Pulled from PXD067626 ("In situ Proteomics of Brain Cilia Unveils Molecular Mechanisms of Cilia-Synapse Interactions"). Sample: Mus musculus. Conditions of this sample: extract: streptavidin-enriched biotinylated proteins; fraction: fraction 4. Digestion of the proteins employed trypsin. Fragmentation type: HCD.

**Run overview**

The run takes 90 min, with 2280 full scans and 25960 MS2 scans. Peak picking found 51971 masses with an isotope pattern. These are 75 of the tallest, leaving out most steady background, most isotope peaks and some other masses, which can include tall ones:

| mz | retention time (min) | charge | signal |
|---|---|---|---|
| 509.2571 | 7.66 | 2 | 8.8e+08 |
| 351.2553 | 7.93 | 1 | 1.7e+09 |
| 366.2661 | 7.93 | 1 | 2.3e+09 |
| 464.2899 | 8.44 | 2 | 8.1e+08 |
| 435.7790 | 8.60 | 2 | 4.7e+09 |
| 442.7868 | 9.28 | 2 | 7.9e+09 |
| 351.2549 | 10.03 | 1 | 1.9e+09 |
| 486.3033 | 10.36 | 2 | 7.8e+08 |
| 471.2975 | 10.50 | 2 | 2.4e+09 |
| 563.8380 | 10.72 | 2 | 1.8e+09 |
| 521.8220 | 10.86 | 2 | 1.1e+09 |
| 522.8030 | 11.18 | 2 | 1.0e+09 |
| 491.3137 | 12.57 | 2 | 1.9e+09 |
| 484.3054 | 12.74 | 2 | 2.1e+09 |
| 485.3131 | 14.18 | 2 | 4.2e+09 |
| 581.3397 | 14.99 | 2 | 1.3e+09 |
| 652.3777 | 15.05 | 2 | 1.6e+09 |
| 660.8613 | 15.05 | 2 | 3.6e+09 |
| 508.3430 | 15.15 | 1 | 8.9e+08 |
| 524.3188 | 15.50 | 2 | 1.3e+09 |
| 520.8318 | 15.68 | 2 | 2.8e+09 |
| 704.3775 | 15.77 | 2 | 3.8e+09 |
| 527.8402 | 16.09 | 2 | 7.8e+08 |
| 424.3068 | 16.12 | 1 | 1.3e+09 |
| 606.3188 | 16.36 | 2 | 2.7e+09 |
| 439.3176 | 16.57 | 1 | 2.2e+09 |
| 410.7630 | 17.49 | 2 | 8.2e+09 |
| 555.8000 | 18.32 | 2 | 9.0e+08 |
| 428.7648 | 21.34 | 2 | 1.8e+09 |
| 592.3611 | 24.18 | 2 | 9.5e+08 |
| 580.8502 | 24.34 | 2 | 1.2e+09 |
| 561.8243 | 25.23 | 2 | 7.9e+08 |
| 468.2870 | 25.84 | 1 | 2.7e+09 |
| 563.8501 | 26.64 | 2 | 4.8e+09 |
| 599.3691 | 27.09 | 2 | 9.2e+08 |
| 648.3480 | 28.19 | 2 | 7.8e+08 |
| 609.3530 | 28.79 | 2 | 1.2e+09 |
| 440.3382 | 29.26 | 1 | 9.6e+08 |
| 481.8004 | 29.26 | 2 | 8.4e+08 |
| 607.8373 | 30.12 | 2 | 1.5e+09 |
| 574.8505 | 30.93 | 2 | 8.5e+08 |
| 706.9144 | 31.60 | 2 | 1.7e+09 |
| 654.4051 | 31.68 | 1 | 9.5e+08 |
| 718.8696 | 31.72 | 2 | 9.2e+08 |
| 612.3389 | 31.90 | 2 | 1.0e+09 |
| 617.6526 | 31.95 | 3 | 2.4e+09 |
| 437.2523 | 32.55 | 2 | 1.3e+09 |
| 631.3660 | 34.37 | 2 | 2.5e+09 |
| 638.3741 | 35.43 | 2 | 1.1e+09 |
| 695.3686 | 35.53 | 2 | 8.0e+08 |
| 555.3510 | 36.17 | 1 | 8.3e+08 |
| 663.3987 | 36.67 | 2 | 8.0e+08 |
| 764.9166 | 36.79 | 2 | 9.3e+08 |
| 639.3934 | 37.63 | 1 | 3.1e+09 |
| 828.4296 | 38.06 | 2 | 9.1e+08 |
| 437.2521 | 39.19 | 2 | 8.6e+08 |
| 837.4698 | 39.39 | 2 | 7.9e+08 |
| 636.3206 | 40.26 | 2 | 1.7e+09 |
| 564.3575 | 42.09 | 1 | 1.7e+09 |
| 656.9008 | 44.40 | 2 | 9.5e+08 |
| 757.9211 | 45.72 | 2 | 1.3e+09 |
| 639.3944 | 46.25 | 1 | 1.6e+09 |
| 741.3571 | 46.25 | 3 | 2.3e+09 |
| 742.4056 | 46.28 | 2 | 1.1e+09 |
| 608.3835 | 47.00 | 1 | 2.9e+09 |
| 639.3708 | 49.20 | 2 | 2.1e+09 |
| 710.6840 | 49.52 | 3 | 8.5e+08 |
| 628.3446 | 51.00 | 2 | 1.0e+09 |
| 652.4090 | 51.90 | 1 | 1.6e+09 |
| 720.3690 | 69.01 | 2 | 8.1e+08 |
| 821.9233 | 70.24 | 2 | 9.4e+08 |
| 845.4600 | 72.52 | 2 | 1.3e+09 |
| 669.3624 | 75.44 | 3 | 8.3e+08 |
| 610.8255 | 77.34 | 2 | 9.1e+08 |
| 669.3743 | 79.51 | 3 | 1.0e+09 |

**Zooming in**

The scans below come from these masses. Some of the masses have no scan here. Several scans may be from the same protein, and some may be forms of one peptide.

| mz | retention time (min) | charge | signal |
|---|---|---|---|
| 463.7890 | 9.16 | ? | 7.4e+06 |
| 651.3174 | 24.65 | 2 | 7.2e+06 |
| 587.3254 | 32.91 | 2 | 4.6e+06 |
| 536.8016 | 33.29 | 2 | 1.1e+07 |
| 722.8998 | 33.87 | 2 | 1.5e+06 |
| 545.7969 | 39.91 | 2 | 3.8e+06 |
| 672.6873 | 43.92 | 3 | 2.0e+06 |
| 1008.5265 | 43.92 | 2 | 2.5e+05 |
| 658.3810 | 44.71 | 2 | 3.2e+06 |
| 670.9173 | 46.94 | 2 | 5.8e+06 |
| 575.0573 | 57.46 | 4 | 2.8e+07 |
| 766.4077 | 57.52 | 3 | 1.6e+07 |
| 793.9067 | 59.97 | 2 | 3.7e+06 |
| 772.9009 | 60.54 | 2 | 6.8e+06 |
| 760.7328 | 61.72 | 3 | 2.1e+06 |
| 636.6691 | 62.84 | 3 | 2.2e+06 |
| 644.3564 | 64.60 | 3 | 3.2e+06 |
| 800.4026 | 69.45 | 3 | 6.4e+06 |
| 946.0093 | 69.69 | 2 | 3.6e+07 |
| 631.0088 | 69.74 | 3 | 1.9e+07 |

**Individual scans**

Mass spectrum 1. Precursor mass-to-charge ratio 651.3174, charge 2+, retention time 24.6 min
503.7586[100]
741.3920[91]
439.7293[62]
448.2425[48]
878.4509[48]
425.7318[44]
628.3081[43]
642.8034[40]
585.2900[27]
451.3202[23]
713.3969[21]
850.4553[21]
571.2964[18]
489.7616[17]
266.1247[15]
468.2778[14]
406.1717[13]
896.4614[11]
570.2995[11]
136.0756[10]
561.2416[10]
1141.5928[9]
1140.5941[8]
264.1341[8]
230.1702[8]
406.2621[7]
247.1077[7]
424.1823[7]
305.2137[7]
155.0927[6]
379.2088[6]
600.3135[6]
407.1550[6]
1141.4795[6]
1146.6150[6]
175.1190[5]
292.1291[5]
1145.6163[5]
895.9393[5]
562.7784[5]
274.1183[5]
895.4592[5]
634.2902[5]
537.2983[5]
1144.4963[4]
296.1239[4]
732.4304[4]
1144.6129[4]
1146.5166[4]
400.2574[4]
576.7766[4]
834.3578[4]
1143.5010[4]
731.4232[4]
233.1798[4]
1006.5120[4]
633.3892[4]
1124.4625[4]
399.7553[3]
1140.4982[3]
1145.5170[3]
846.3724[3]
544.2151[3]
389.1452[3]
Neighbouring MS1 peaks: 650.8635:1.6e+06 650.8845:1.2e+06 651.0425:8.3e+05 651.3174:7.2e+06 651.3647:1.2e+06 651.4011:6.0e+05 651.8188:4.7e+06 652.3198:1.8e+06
Rank 1: (tmtpro)-YC(cam)LHQYN
Match confidence: very strong
Annotated peaks:
Imm-Y: 136.0756
internal QY-CO: 264.1341
internal HQ: 266.1247
internal QY: 292.1291
y2: 296.1239
intact tag: 305.2137
internal LHQ: 379.2088
y3-H2O: 406.1717
y3-NH3: 407.1550
y3: 424.1823
b4^2: 439.7293
b1: 468.2778
b5^2: 503.7586
y4-NH3: 544.2151
y4: 561.2416
b6-NH3^2: 576.7766
b6^2: 585.2900
a2: 600.3135
b2: 628.3081
precursor-NH3^2: 642.8034
a3: 713.3969
b3: 741.3920
y6: 834.3578
a4: 850.4553
b4: 878.4509
b5: 1006.5120

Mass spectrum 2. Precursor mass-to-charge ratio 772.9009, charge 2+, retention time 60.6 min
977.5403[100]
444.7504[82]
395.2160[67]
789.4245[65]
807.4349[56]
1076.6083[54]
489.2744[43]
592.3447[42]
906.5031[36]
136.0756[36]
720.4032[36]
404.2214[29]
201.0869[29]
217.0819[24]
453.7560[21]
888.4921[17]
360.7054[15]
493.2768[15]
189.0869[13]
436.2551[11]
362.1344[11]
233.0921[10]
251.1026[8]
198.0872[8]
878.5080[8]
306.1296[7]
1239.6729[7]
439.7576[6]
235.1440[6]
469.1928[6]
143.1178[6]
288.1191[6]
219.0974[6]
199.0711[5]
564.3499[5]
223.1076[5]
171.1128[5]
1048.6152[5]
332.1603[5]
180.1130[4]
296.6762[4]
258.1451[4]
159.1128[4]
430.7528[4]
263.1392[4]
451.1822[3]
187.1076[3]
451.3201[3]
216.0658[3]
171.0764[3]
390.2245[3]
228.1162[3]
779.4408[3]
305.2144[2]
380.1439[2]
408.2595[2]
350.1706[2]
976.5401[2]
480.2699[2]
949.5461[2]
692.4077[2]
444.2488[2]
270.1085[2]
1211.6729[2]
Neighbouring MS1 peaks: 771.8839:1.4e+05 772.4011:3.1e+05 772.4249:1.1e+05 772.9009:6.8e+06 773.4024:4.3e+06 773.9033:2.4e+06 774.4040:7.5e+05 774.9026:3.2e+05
Rank 1: (tmtpro)-MGVQSVAVYSEA
Match confidence: very strong
Annotated peaks:
Imm-Y: 136.0756
internal VA-CO: 143.1178
internal SV-CO: 159.1128
internal VA: 171.1128
internal SV: 187.1076
internal SE-CO: 189.0869
internal SE-H2O: 199.0711
y2-H2O: 201.0869
internal SE: 217.0819
y2: 219.0974
internal YS-CO: 223.1076
internal YS-H2O: 233.0921
internal VY-CO: 235.1440
internal YS: 251.1026
internal SVA: 258.1451
internal VY: 263.1392
y3-H2O: 288.1191
intact tag: 305.2144
y3: 306.1296
internal VYS-H2O: 332.1603
internal VYS: 350.1706
internal YSE-H2O: 362.1344
internal YSE: 380.1439
a1: 408.2595
b1: 436.2551
y4-H2O: 451.1822
y4: 469.1928
b2: 493.2768
a3: 564.3499
b3: 592.3447
a4: 692.4077
b4: 720.4032
a5: 779.4408
b5-H2O: 789.4245
b5: 807.4349
a6: 878.5080
b6-H2O: 888.4921
b6: 906.5031
a7: 949.5461
b7: 977.5403
a8: 1048.6152
b8: 1076.6083
a9: 1211.6729
b9: 1239.6729

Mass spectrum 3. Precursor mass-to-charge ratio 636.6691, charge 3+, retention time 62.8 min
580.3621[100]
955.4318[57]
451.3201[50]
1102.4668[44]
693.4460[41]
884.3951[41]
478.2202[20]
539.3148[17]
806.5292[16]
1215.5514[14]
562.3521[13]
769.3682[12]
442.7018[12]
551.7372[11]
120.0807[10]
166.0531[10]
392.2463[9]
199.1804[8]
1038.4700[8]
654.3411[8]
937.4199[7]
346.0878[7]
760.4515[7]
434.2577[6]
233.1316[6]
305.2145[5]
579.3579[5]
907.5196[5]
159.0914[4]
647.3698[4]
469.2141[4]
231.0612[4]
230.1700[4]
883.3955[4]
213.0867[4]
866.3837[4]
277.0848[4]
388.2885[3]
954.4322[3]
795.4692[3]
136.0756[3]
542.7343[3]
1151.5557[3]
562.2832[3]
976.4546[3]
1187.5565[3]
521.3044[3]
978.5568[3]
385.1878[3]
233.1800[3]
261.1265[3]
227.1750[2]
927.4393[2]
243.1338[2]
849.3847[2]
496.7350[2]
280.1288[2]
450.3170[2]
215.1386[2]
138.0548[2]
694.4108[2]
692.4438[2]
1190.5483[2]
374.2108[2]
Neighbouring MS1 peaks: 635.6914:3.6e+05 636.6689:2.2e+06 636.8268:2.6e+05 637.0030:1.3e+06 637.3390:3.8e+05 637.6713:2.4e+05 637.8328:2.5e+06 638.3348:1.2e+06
Rank 1: (tmtpro)-SFN(deam)DDAM(ox)LIEK(tmtpro)
Match confidence: very strong
Annotated peaks:
Imm-F: 120.0807
internal LI-CO: 199.1804
internal IE-CO: 215.1386
internal LI: 227.1750
internal N(deam)D: 231.0612
internal M(ox)L-CO: 233.1316
internal IE: 243.1338
internal M(ox)L: 261.1265
intact tag: 305.2145
internal N(deam)DD: 346.0878
internal M(ox)LI: 374.2108
b1: 392.2463
y1: 451.3201
b2-H2O: 521.3044
b2: 539.3148
y2-H2O: 562.3521
y2: 580.3621
b3: 654.3411
y3: 693.4460
b4: 769.3682
y4: 806.5292
b5-H2O: 866.3837
b5: 884.3951
a6: 927.4393
b6-H2O: 937.4199
b6: 955.4318
b7-CH4SO: 1038.4700
b7: 1102.4668
b8-CH4SO: 1151.5557
a8: 1187.5565
b8: 1215.5514

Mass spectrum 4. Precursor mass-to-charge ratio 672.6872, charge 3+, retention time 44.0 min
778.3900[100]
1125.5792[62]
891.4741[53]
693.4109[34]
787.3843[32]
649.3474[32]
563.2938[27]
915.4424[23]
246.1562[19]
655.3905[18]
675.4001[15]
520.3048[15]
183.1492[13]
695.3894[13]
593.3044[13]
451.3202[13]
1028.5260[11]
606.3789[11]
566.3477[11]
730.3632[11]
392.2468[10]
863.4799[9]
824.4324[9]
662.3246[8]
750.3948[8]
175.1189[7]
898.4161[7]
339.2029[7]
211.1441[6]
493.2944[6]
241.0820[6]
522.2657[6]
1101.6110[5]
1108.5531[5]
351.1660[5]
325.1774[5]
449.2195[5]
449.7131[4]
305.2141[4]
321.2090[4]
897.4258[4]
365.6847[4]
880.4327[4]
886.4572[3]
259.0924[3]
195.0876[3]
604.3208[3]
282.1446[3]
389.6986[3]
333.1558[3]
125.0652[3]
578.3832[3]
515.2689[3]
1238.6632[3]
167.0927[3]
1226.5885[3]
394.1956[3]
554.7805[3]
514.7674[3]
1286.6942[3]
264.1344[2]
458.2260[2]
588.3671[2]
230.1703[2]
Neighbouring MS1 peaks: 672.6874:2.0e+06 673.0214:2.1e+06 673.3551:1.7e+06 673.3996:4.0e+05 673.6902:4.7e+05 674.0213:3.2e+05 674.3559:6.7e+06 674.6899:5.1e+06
Rank 1: (tmtpro)-SQEEIPLQGHAFEAR
Match confidence: very strong
Annotated peaks:
internal GH-CO: 167.0927
y1: 175.1189
internal IP-CO: 183.1492
internal GH: 195.0876
internal IP: 211.1441
internal EE-H2O: 241.0820
y2: 246.1562
internal EE: 259.0924
intact tag: 305.2141
internal PLQ: 339.2029
y6^2: 365.6847
b1: 392.2468
y7^2: 394.1956
y8-H2O^2: 449.2195
y8-NH3^2: 449.7131
y8^2: 458.2260
y9^2: 514.7674
y9^2 M+1: 515.2689
b2: 520.3048
y4: 522.2657
y10-NH3^2: 554.7805
y10^2: 563.2938
y5: 593.3044
internal PLQGHA: 604.3208
b3: 649.3474
y6: 730.3632
a4: 750.3948
b4: 778.3900
y7: 787.3843
a5: 863.4799
b5: 891.4741
y8-H2O: 897.4258
y8-NH3: 898.4161
y8: 915.4424
y9: 1028.5260
b7: 1101.6110
y10-NH3: 1108.5531
y10: 1125.5792
y11: 1238.6632
b9: 1286.6942

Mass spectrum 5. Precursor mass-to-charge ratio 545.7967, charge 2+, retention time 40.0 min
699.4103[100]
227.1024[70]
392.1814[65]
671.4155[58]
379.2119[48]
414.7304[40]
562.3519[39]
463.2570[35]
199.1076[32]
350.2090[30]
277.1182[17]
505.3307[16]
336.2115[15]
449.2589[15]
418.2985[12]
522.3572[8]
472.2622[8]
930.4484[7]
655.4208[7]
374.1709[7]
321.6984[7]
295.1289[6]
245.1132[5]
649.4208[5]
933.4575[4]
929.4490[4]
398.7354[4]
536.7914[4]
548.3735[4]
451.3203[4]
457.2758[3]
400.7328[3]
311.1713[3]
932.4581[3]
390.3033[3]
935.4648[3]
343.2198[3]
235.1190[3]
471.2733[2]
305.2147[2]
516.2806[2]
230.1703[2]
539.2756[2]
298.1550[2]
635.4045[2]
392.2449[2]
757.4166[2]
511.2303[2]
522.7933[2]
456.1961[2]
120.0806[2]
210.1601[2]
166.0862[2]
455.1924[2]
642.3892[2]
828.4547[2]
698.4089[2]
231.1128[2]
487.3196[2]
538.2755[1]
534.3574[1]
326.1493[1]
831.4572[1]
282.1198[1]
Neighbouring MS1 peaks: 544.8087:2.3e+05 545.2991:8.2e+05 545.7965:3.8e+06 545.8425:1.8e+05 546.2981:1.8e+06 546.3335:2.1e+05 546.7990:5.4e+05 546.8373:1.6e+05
Rank 1: (tmtpro)-LSGHPEF
Match confidence: very strong
Annotated peaks:
Imm-F: 120.0806
y1: 166.0862
internal PE-CO: 199.1076
internal PE: 227.1024
internal HP: 235.1190
y2-H2O: 277.1182
internal SGH: 282.1198
y2: 295.1289
intact tag: 305.2147
b4^2: 350.2090
y3-H2O: 374.1709
a1: 390.3033
y3: 392.1814
b5^2: 398.7354
b1: 418.2985
b6^2: 463.2570
b2-H2O: 487.3196
b2: 505.3307
y4-H2O: 511.2303
a3: 534.3574
precursor-H2O^2: 536.7914
b3: 562.3519
a4: 671.4155
b4: 699.4103

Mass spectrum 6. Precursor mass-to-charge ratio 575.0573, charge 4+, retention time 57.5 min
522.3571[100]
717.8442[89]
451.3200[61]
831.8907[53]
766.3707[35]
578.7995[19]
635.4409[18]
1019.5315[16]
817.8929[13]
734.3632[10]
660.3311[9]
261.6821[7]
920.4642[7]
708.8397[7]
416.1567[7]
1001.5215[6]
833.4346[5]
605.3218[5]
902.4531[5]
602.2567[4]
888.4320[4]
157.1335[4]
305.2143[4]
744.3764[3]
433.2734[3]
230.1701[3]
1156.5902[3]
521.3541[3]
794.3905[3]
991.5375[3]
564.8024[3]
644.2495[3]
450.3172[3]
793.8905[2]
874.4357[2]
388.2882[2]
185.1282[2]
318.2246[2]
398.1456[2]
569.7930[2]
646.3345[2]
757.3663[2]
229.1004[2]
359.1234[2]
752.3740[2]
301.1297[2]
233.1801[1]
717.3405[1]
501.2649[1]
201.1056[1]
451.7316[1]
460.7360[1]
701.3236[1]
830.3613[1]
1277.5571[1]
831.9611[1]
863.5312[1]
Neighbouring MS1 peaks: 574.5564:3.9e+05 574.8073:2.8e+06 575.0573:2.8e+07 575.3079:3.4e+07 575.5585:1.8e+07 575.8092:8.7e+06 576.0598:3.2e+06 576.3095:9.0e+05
Rank 1: (tmtpro)-QGDEVSVHYDPMIAK(tmtpro)
Match confidence: very strong
Annotated peaks:
internal IA-CO: 157.1335
internal IA: 185.1282
internal PM-CO: 201.1056
internal PM: 229.1004
y2^2: 261.6821
internal HY: 301.1297
intact tag: 305.2143
y3^2: 318.2246
internal HYD: 416.1567
b1: 433.2734
y1: 451.3200
y2: 522.3571
b8-H2O^2: 569.7930
b8^2: 578.7995
b3: 605.3218
y3: 635.4409
b9^2: 660.3311
b10-H2O^2: 708.8397
b4-NH3: 717.3405
b10^2: 717.8442
b4: 734.3632
b11-H2O^2: 757.3663
b11^2: 766.3707
b12^2: 831.8907
b5: 833.4346
y5: 863.5312
b13^2: 888.4320
b6-H2O: 902.4531
b6: 920.4642
a7: 991.5375
b7-H2O: 1001.5215
b7: 1019.5315
b8: 1156.5902

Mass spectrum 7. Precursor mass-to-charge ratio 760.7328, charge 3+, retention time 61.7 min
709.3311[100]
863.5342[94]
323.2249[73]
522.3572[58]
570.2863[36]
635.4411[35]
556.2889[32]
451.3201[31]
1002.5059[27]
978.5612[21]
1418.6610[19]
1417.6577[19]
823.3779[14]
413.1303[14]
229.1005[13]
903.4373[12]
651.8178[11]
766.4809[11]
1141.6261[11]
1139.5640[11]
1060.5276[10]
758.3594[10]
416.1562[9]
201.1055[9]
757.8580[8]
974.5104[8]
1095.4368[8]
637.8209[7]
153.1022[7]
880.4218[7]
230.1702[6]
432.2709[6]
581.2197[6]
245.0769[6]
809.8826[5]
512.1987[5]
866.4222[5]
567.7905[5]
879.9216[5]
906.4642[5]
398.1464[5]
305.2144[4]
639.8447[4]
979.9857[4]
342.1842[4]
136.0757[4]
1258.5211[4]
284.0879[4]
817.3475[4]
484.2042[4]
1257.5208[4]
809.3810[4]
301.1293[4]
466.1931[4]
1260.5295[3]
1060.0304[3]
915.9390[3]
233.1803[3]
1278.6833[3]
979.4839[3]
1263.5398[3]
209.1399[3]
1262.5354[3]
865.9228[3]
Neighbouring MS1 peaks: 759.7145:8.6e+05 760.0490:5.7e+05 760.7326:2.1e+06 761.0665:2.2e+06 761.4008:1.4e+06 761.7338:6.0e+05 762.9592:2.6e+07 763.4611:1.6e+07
Relative to scan 6, this peptide measures about 17.02 Da lighter. Shared peaks include that scan's y1, y2, y3 and y5. Moved by the same mass, divided by the ion's charge: scan 6's b6 to 903.4373, b7 to 1002.5059, b8 to 1139.5640, b8^2 to 570.2863, b9^2 to 651.8178.
Rank 1: (tmtpro)-Q(-nh3)GDEVSVHYDPMIAK(tmtpro)
Match confidence: moderate
Annotated peaks:
Imm-Y: 136.0757
internal PM-CO: 201.1055
internal PM: 229.1005
internal DE: 245.0769
internal HY: 301.1293
intact tag: 305.2144
internal PMI: 342.1842
internal HYD: 416.1562
y5^2: 432.2709
y1: 451.3201
y2: 522.3572
b8^2: 570.2863
y3: 635.4411
y8^2: 639.8447
b9^2: 651.8178
b10^2: 709.3311
b11^2: 757.8580
b11^2 M+1: 758.3594
y4: 766.4809
b12^2: 823.3779
y5: 863.5342
b13^2: 879.9216
b13^2 M+1: 880.4218
b6: 903.4373
a7: 974.5104
y6: 978.5612
b7: 1002.5059
b8: 1139.5640
y7: 1141.6261
y8: 1278.6833
b10: 1417.6577
b10 M+1: 1418.6610

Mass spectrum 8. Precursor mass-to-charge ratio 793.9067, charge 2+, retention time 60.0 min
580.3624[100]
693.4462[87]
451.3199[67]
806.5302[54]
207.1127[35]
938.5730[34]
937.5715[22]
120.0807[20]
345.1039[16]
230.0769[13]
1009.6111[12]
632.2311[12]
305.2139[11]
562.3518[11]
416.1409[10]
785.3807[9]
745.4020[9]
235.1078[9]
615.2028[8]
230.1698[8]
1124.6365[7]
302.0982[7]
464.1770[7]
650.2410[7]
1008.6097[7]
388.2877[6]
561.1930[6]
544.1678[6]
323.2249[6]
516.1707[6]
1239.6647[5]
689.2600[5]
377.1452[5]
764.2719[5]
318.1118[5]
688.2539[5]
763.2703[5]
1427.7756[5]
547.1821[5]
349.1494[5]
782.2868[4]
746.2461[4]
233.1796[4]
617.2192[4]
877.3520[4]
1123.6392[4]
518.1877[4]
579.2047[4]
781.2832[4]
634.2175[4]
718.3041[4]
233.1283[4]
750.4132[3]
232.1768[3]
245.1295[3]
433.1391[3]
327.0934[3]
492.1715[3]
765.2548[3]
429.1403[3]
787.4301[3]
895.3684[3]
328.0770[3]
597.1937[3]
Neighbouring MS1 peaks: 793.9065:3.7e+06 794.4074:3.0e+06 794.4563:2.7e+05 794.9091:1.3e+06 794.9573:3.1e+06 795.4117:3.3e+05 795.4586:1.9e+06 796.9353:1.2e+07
Against scan 3, this peptide measures about 321.19 Da lighter. The peaks in common include scan 3's y1, y2, y3 and y4. Moved by the same mass: scan 3's b7 to 781.2832.
Rank 1: SFNDDAMLIEK(tmtpro)
Match confidence: very strong
Annotated peaks:
Imm-F: 120.0807
a2: 207.1127
internal ND: 230.0769
b2: 235.1078
internal ML: 245.1295
internal DDA: 302.0982
intact tag: 305.2139
internal DAM: 318.1118
internal NDD: 345.1039
b3: 349.1494
internal FND: 377.1452
internal NDDA: 416.1409
internal DDAM: 433.1391
y1: 451.3199
b4: 464.1770
internal FNDD: 492.1715
b5-H2O: 561.1930
y2-H2O: 562.3518
b5: 579.2047
y2: 580.3624
b6-H2O: 632.2311
b6: 650.2410
y3: 693.4462
b7-H2O: 763.2703
b7: 781.2832
y4: 806.5302
y5: 937.5715
y6: 1008.6097
y7: 1123.6392

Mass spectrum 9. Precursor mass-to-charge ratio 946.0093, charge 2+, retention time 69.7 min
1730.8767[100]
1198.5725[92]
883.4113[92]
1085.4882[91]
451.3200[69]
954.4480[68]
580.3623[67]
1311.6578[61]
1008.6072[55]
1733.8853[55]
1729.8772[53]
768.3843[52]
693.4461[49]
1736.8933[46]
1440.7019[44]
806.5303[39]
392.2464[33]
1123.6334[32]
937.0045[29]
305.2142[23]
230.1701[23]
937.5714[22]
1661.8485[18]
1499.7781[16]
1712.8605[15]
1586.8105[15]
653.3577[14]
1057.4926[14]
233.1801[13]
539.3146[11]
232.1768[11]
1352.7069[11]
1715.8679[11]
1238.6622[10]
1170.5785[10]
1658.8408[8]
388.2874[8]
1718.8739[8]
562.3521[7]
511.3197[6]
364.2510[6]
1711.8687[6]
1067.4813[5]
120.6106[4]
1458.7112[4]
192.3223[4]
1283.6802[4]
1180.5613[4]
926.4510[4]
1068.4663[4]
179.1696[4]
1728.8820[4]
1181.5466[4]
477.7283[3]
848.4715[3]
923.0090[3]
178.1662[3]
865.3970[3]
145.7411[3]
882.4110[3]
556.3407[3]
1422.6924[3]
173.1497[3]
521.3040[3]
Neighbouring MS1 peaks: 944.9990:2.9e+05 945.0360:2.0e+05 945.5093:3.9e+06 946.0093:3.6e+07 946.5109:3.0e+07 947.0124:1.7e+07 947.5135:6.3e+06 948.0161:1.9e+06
Compared with scan 8, this peptide measures about 304.21 Da heavier. The peaks in common include that scan's y1, y2, y3, y4, y5, y6 and y7. Moved by the same mass: that scan's b2 to 539.3146, b3 to 653.3577, b4 to 768.3843, b5 to 883.4113, b6 to 954.4480.
Rank 1: (tmtpro)-SFNDDAMLIEK(tmtpro)
Match confidence: very strong
Annotated peaks:
intact tag: 305.2142
a1: 364.2510
b1: 392.2464
y1: 451.3200
a2: 511.3197
b2-H2O: 521.3040
b2: 539.3146
y2-H2O: 562.3521
y2: 580.3623
b3: 653.3577
y3: 693.4461
b4: 768.3843
y4: 806.5303
b5-H2O: 865.3970
b5: 883.4113
a6: 926.4510
precursor-H2O^2: 937.0045
y5: 937.5714
b6: 954.4480
y6: 1008.6072
a7: 1057.4926
b7-H2O: 1067.4813
b7-NH3: 1068.4663
b7: 1085.4882
y7: 1123.6334
a8: 1170.5785
b8-H2O: 1180.5613
b8-NH3: 1181.5466
b8: 1198.5725
y8: 1238.6622
b9: 1311.6578
y9: 1352.7069
b10-H2O: 1422.6924
b10: 1440.7019
y10: 1499.7781

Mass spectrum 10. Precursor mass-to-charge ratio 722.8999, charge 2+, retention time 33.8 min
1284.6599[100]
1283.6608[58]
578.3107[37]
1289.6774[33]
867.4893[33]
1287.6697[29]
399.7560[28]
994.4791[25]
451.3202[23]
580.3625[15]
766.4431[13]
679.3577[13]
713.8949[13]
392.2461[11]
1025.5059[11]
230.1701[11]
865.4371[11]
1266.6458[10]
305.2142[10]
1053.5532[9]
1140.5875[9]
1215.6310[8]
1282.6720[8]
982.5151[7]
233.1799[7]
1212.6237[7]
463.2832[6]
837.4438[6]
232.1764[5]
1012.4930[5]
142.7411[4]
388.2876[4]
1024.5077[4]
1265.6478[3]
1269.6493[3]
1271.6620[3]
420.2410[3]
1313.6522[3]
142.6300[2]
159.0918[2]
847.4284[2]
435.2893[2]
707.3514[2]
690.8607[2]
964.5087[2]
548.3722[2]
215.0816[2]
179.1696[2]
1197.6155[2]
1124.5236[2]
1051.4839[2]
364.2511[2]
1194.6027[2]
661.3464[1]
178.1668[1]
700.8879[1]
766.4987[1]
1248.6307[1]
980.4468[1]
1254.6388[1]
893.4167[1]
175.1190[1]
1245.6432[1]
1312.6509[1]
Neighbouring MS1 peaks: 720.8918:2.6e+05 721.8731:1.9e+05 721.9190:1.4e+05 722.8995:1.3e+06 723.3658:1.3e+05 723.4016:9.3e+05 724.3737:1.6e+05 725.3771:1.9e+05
Rank 1: (tmtpro)-SADTWEK(tmtpro)
Match confidence: very strong
Annotated peaks:
Imm-W: 159.0918
intact tag: 305.2142
a1: 364.2511
b1: 392.2461
a2: 435.2893
y1: 451.3202
b2: 463.2832
b3: 578.3107
y2: 580.3625
b4-H2O: 661.3464
b4: 679.3577
precursor-H2O^2: 713.8949
y3: 766.4431
a5: 837.4438
b5-H2O: 847.4284
b5: 865.4371
y4: 867.4893
y5-H2O: 964.5087
y5: 982.5151
b6: 994.4791
y6: 1053.5532

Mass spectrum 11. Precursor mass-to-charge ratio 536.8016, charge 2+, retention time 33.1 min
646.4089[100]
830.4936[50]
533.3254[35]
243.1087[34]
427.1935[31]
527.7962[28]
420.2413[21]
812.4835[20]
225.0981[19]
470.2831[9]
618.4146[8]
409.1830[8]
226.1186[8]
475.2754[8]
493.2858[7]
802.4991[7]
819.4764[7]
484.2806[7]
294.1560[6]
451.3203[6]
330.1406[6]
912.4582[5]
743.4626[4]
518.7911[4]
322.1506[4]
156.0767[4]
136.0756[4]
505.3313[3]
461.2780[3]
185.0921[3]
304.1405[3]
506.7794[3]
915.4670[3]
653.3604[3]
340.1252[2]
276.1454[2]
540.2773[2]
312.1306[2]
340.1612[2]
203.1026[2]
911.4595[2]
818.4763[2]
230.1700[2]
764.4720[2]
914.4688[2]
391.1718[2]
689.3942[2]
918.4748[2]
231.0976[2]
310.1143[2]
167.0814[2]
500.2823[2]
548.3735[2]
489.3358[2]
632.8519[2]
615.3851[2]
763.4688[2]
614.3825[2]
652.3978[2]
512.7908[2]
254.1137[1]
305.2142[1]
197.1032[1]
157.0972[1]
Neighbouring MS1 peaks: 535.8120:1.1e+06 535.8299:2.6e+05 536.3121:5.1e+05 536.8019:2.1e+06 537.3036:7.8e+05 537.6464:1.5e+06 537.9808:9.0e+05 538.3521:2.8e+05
Rank 1: (tmtpro)-DLLPSHS
Match confidence: very strong
Annotated peaks:
internal PS-CO: 157.0972
internal PS-H2O: 167.0814
internal PS: 185.0921
y2-H2O: 225.0981
y2: 243.1087
internal PSH-H2O: 304.1405
intact tag: 305.2142
y3-H2O: 312.1306
internal PSH: 322.1506
y3: 330.1406
y4-H2O: 409.1830
b1: 420.2413
y4: 427.1935
b6-H2O^2: 475.2754
b6^2: 484.2806
a2: 505.3313
precursor-H2O^2: 527.7962
b2: 533.3254
y5: 540.2773
a3: 618.4146
b3: 646.4089
y6: 653.3604
b4: 743.4626
a5: 802.4991
b5-H2O: 812.4835
b5: 830.4936

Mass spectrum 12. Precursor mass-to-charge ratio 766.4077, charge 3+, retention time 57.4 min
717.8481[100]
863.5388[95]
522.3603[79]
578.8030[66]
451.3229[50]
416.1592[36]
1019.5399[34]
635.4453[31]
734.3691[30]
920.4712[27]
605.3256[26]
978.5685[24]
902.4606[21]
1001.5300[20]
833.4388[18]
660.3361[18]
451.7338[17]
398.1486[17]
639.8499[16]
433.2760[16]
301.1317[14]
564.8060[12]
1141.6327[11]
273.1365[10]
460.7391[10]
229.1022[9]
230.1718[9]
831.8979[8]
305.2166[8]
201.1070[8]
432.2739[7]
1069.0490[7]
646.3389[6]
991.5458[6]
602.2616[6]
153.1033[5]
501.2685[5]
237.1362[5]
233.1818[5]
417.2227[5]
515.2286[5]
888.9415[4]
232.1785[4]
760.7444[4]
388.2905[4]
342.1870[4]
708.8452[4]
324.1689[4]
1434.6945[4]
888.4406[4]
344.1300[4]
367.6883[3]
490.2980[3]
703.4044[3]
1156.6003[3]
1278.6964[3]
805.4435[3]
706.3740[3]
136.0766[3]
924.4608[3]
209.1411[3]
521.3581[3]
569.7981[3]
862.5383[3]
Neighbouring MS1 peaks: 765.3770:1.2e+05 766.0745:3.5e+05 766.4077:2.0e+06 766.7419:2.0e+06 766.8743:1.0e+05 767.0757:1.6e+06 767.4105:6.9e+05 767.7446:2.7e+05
Same neutral mass as scan 6, in a different charge state and at about the same time. Recurring here: that scan's b9^2, b10^2, b12^2, b13^2, y1, y2, y3 and y5.
Rank 1: (tmtpro)-QGDEVSVHYDPMIAK(tmtpro)
Match confidence: very strong
Annotated peaks:
Imm-Y: 136.0766
internal PM-CO: 201.1070
internal VH-CO: 209.1411
internal PM: 229.1022
internal VH: 237.1362
internal HY-CO: 273.1365
internal HY: 301.1317
intact tag: 305.2166
internal SVH: 324.1689
internal PMI: 342.1870
internal DPM: 344.1300
internal HYD: 416.1592
y5^2: 432.2739
b1: 433.2760
y1: 451.3229
b2: 490.2980
internal VHYD: 515.2286
y2: 522.3603
b8-H2O^2: 569.7981
b8^2: 578.8030
b3: 605.3256
y3: 635.4453
y8^2: 639.8499
b9^2: 660.3361
a4: 706.3740
b10-H2O^2: 708.8452
b10^2: 717.8481
b4: 734.3691
precursor-NH3^3: 760.7444
a5: 805.4435
b12^2: 831.8979
b5: 833.4388
y5: 863.5388
b13^2: 888.4406
b13^2 M+1: 888.9415
b6-H2O: 902.4606
b6: 920.4712
y14-NH3^2: 924.4608
y6: 978.5685
a7: 991.5458
b7-H2O: 1001.5300
b7: 1019.5399
y7: 1141.6327
b8: 1156.6003
y8: 1278.6964
b10: 1434.6945

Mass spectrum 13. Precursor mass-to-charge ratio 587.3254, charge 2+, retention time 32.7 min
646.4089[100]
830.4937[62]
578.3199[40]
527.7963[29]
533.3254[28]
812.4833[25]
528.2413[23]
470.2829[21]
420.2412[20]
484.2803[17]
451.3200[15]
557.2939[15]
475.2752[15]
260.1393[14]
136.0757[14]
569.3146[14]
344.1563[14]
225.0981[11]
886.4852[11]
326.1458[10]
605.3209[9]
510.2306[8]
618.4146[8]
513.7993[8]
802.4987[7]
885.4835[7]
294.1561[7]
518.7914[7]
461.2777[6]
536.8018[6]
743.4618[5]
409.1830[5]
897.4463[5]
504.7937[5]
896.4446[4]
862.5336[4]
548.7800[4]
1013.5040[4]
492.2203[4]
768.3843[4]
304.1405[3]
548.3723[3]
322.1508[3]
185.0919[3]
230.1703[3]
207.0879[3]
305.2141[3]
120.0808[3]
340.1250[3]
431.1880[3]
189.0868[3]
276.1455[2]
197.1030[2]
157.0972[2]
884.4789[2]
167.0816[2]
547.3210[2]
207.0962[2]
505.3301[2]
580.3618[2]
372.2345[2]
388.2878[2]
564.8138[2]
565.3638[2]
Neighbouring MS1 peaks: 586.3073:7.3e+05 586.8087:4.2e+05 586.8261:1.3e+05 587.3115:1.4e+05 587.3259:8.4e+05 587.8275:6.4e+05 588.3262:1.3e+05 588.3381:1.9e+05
Relative to scan 11, the neutral mass is about 101.05 Da heavier. Recurring here: that scan's b1, b2, b3, b4, b5 and b6^2. Shifted by that mass: scan 11's y2 to 344.1563 (y3 here), y3 to 431.1880 (y4 here), y4 to 528.2413 (y5 here).
Rank 1: (tmtpro)-DLLPSHST
Match confidence: very strong
Annotated peaks:
internal PS-CO: 157.0972
internal PS-H2O: 167.0816
internal PS: 185.0919
y2-H2O: 189.0868
internal SH-CO: 197.1030
internal SH-H2O: 207.0879
y2: 207.0962
internal SH: 225.0981
internal PSH-H2O: 304.1405
intact tag: 305.2141
internal PSH: 322.1508
y3-H2O: 326.1458
y3: 344.1563
internal PSHS: 409.1830
b1: 420.2412
y4: 431.1880
b6-H2O^2: 475.2752
b6^2: 484.2803
a2: 505.3301
y5-H2O: 510.2306
b7-H2O^2: 518.7914
b7^2: 527.7963
y5: 528.2413
b2: 533.3254
precursor-H2O^2: 578.3199
a3: 618.4146
b3: 646.4089
b4: 743.4618
a5: 802.4987
b5-H2O: 812.4833
b5: 830.4937

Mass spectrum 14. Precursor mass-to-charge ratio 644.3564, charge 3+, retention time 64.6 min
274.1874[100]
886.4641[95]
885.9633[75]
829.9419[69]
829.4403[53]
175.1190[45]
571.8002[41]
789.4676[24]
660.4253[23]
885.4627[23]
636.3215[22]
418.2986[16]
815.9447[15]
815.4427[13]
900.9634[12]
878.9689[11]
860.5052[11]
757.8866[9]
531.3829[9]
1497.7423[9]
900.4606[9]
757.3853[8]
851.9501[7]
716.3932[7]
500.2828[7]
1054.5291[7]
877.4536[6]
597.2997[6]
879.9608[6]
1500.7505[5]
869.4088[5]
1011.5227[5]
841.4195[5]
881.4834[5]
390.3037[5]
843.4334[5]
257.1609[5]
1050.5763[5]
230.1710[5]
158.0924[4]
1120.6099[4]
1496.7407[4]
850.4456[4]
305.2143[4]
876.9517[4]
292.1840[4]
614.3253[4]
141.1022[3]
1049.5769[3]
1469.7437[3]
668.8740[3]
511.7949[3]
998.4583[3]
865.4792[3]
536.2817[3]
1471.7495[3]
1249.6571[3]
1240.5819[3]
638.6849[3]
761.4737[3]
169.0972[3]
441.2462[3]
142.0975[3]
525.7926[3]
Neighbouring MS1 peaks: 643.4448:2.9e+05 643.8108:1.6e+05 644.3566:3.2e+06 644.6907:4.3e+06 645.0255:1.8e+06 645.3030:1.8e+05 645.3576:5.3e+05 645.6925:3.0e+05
Rank 1: not identified

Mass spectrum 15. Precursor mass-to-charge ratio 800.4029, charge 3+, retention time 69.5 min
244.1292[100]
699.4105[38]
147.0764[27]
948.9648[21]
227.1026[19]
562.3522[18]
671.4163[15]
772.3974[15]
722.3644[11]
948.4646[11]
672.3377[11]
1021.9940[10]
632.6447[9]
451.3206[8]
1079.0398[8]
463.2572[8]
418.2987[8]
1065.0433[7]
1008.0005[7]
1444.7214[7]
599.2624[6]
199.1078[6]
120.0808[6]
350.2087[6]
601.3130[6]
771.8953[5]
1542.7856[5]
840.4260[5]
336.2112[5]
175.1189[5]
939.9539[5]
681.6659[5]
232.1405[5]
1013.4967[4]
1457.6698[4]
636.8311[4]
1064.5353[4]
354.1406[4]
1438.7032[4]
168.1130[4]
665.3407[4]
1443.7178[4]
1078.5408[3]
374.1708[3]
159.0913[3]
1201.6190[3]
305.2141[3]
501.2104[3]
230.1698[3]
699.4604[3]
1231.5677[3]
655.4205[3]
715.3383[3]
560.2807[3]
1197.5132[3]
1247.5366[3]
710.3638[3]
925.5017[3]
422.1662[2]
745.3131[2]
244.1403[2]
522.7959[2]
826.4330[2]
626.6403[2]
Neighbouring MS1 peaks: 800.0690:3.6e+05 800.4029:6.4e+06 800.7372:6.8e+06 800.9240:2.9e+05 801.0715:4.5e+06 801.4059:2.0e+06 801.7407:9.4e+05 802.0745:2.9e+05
Relative to scan 5, the neutral mass is about 1308.61 Da heavier. Recurring here: scan 5's b1, b3, b4, b4^2 and b6^2.
Rank 1: (tmtpro)-LSGHPEFEAGNVHTDFIPQ
Match confidence: very strong
Annotated peaks:
Imm-F: 120.0808
y1: 147.0764
y2-NH3: 227.1026
y2: 244.1292
intact tag: 305.2141
b4^2: 350.2087
internal HTD: 354.1406
internal PEF: 374.1708
b1: 418.2987
b6^2: 463.2572
internal HTDF: 501.2104
b3: 562.3522
b8^2: 601.3130
b9^2: 636.8311
b10^2: 665.3407
a4: 671.4163
b4: 699.4105
b11^2: 722.3644
b12^2: 771.8953
b13^2: 840.4260
b6: 925.5017
b15-NH3^2: 939.9539
b15^2: 948.4646
b15^2 M+1: 948.9648
b16^2: 1021.9940
b17^2: 1078.5408
b17^2 M+1: 1079.0398
b8: 1201.6190
b11: 1443.7178
y13-NH3: 1457.6698
b12: 1542.7856

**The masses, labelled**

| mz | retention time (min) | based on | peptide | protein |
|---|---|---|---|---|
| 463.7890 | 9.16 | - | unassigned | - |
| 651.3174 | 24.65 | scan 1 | (tmtpro)-YC(cam)LHQYN | Mccc1 |
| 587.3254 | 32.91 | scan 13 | (tmtpro)-DLLPSHST | Mccc1 |
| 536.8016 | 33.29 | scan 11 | (tmtpro)-DLLPSHS | Mccc1 |
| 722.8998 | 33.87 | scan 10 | (tmtpro)-SADTWEK(tmtpro) | Rnpep |
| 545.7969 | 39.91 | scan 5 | (tmtpro)-LSGHPEF | Mccc1 |
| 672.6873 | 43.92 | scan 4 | (tmtpro)-SQEEIPLQGHAFEAR | Mccc1 |
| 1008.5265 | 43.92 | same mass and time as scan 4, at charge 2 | (tmtpro)-SQEEIPLQGHAFEAR | Mccc1 |
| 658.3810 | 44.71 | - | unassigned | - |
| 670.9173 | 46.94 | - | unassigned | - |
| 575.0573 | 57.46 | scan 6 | (tmtpro)-QGDEVSVHYDPMIAK(tmtpro) | Mccc1 |
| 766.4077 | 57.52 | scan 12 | (tmtpro)-QGDEVSVHYDPMIAK(tmtpro) | Mccc1 |
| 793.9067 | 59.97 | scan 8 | SFNDDAMLIEK(tmtpro) | Mccc1 |
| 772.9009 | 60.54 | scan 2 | (tmtpro)-MGVQSVAVYSEA | Mccc1 |
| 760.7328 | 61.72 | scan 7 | (tmtpro)-Q(-nh3)GDEVSVHYDPMIAK(tmtpro) (uncertain) | Mccc1, if the peptide is right |
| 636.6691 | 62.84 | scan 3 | (tmtpro)-SFN(deam)DDAM(ox)LIEK(tmtpro) | Mccc1 |
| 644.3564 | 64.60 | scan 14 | unassigned | - |
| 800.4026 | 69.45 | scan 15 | (tmtpro)-LSGHPEFEAGNVHTDFIPQ | Mccc1 |
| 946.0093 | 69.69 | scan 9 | (tmtpro)-SFNDDAMLIEK(tmtpro) | Mccc1 |
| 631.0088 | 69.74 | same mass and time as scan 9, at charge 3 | (tmtpro)-SFNDDAMLIEK(tmtpro) | Mccc1 |

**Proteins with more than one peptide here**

- Scans 1, 2, 3, 4, 5, 6, 8, 9, 11, 12, 13 and 15: 9 peptides of Methylcrotonoyl-CoA carboxylase subunit alpha, mitochondrial (Mccc1, Q99MR8). These scans cover residues 67-78, 234-244, 367-381, 418-432, 449-455, 469-487 and 491-498 of its 717 residues. Scan 7 may belong here too.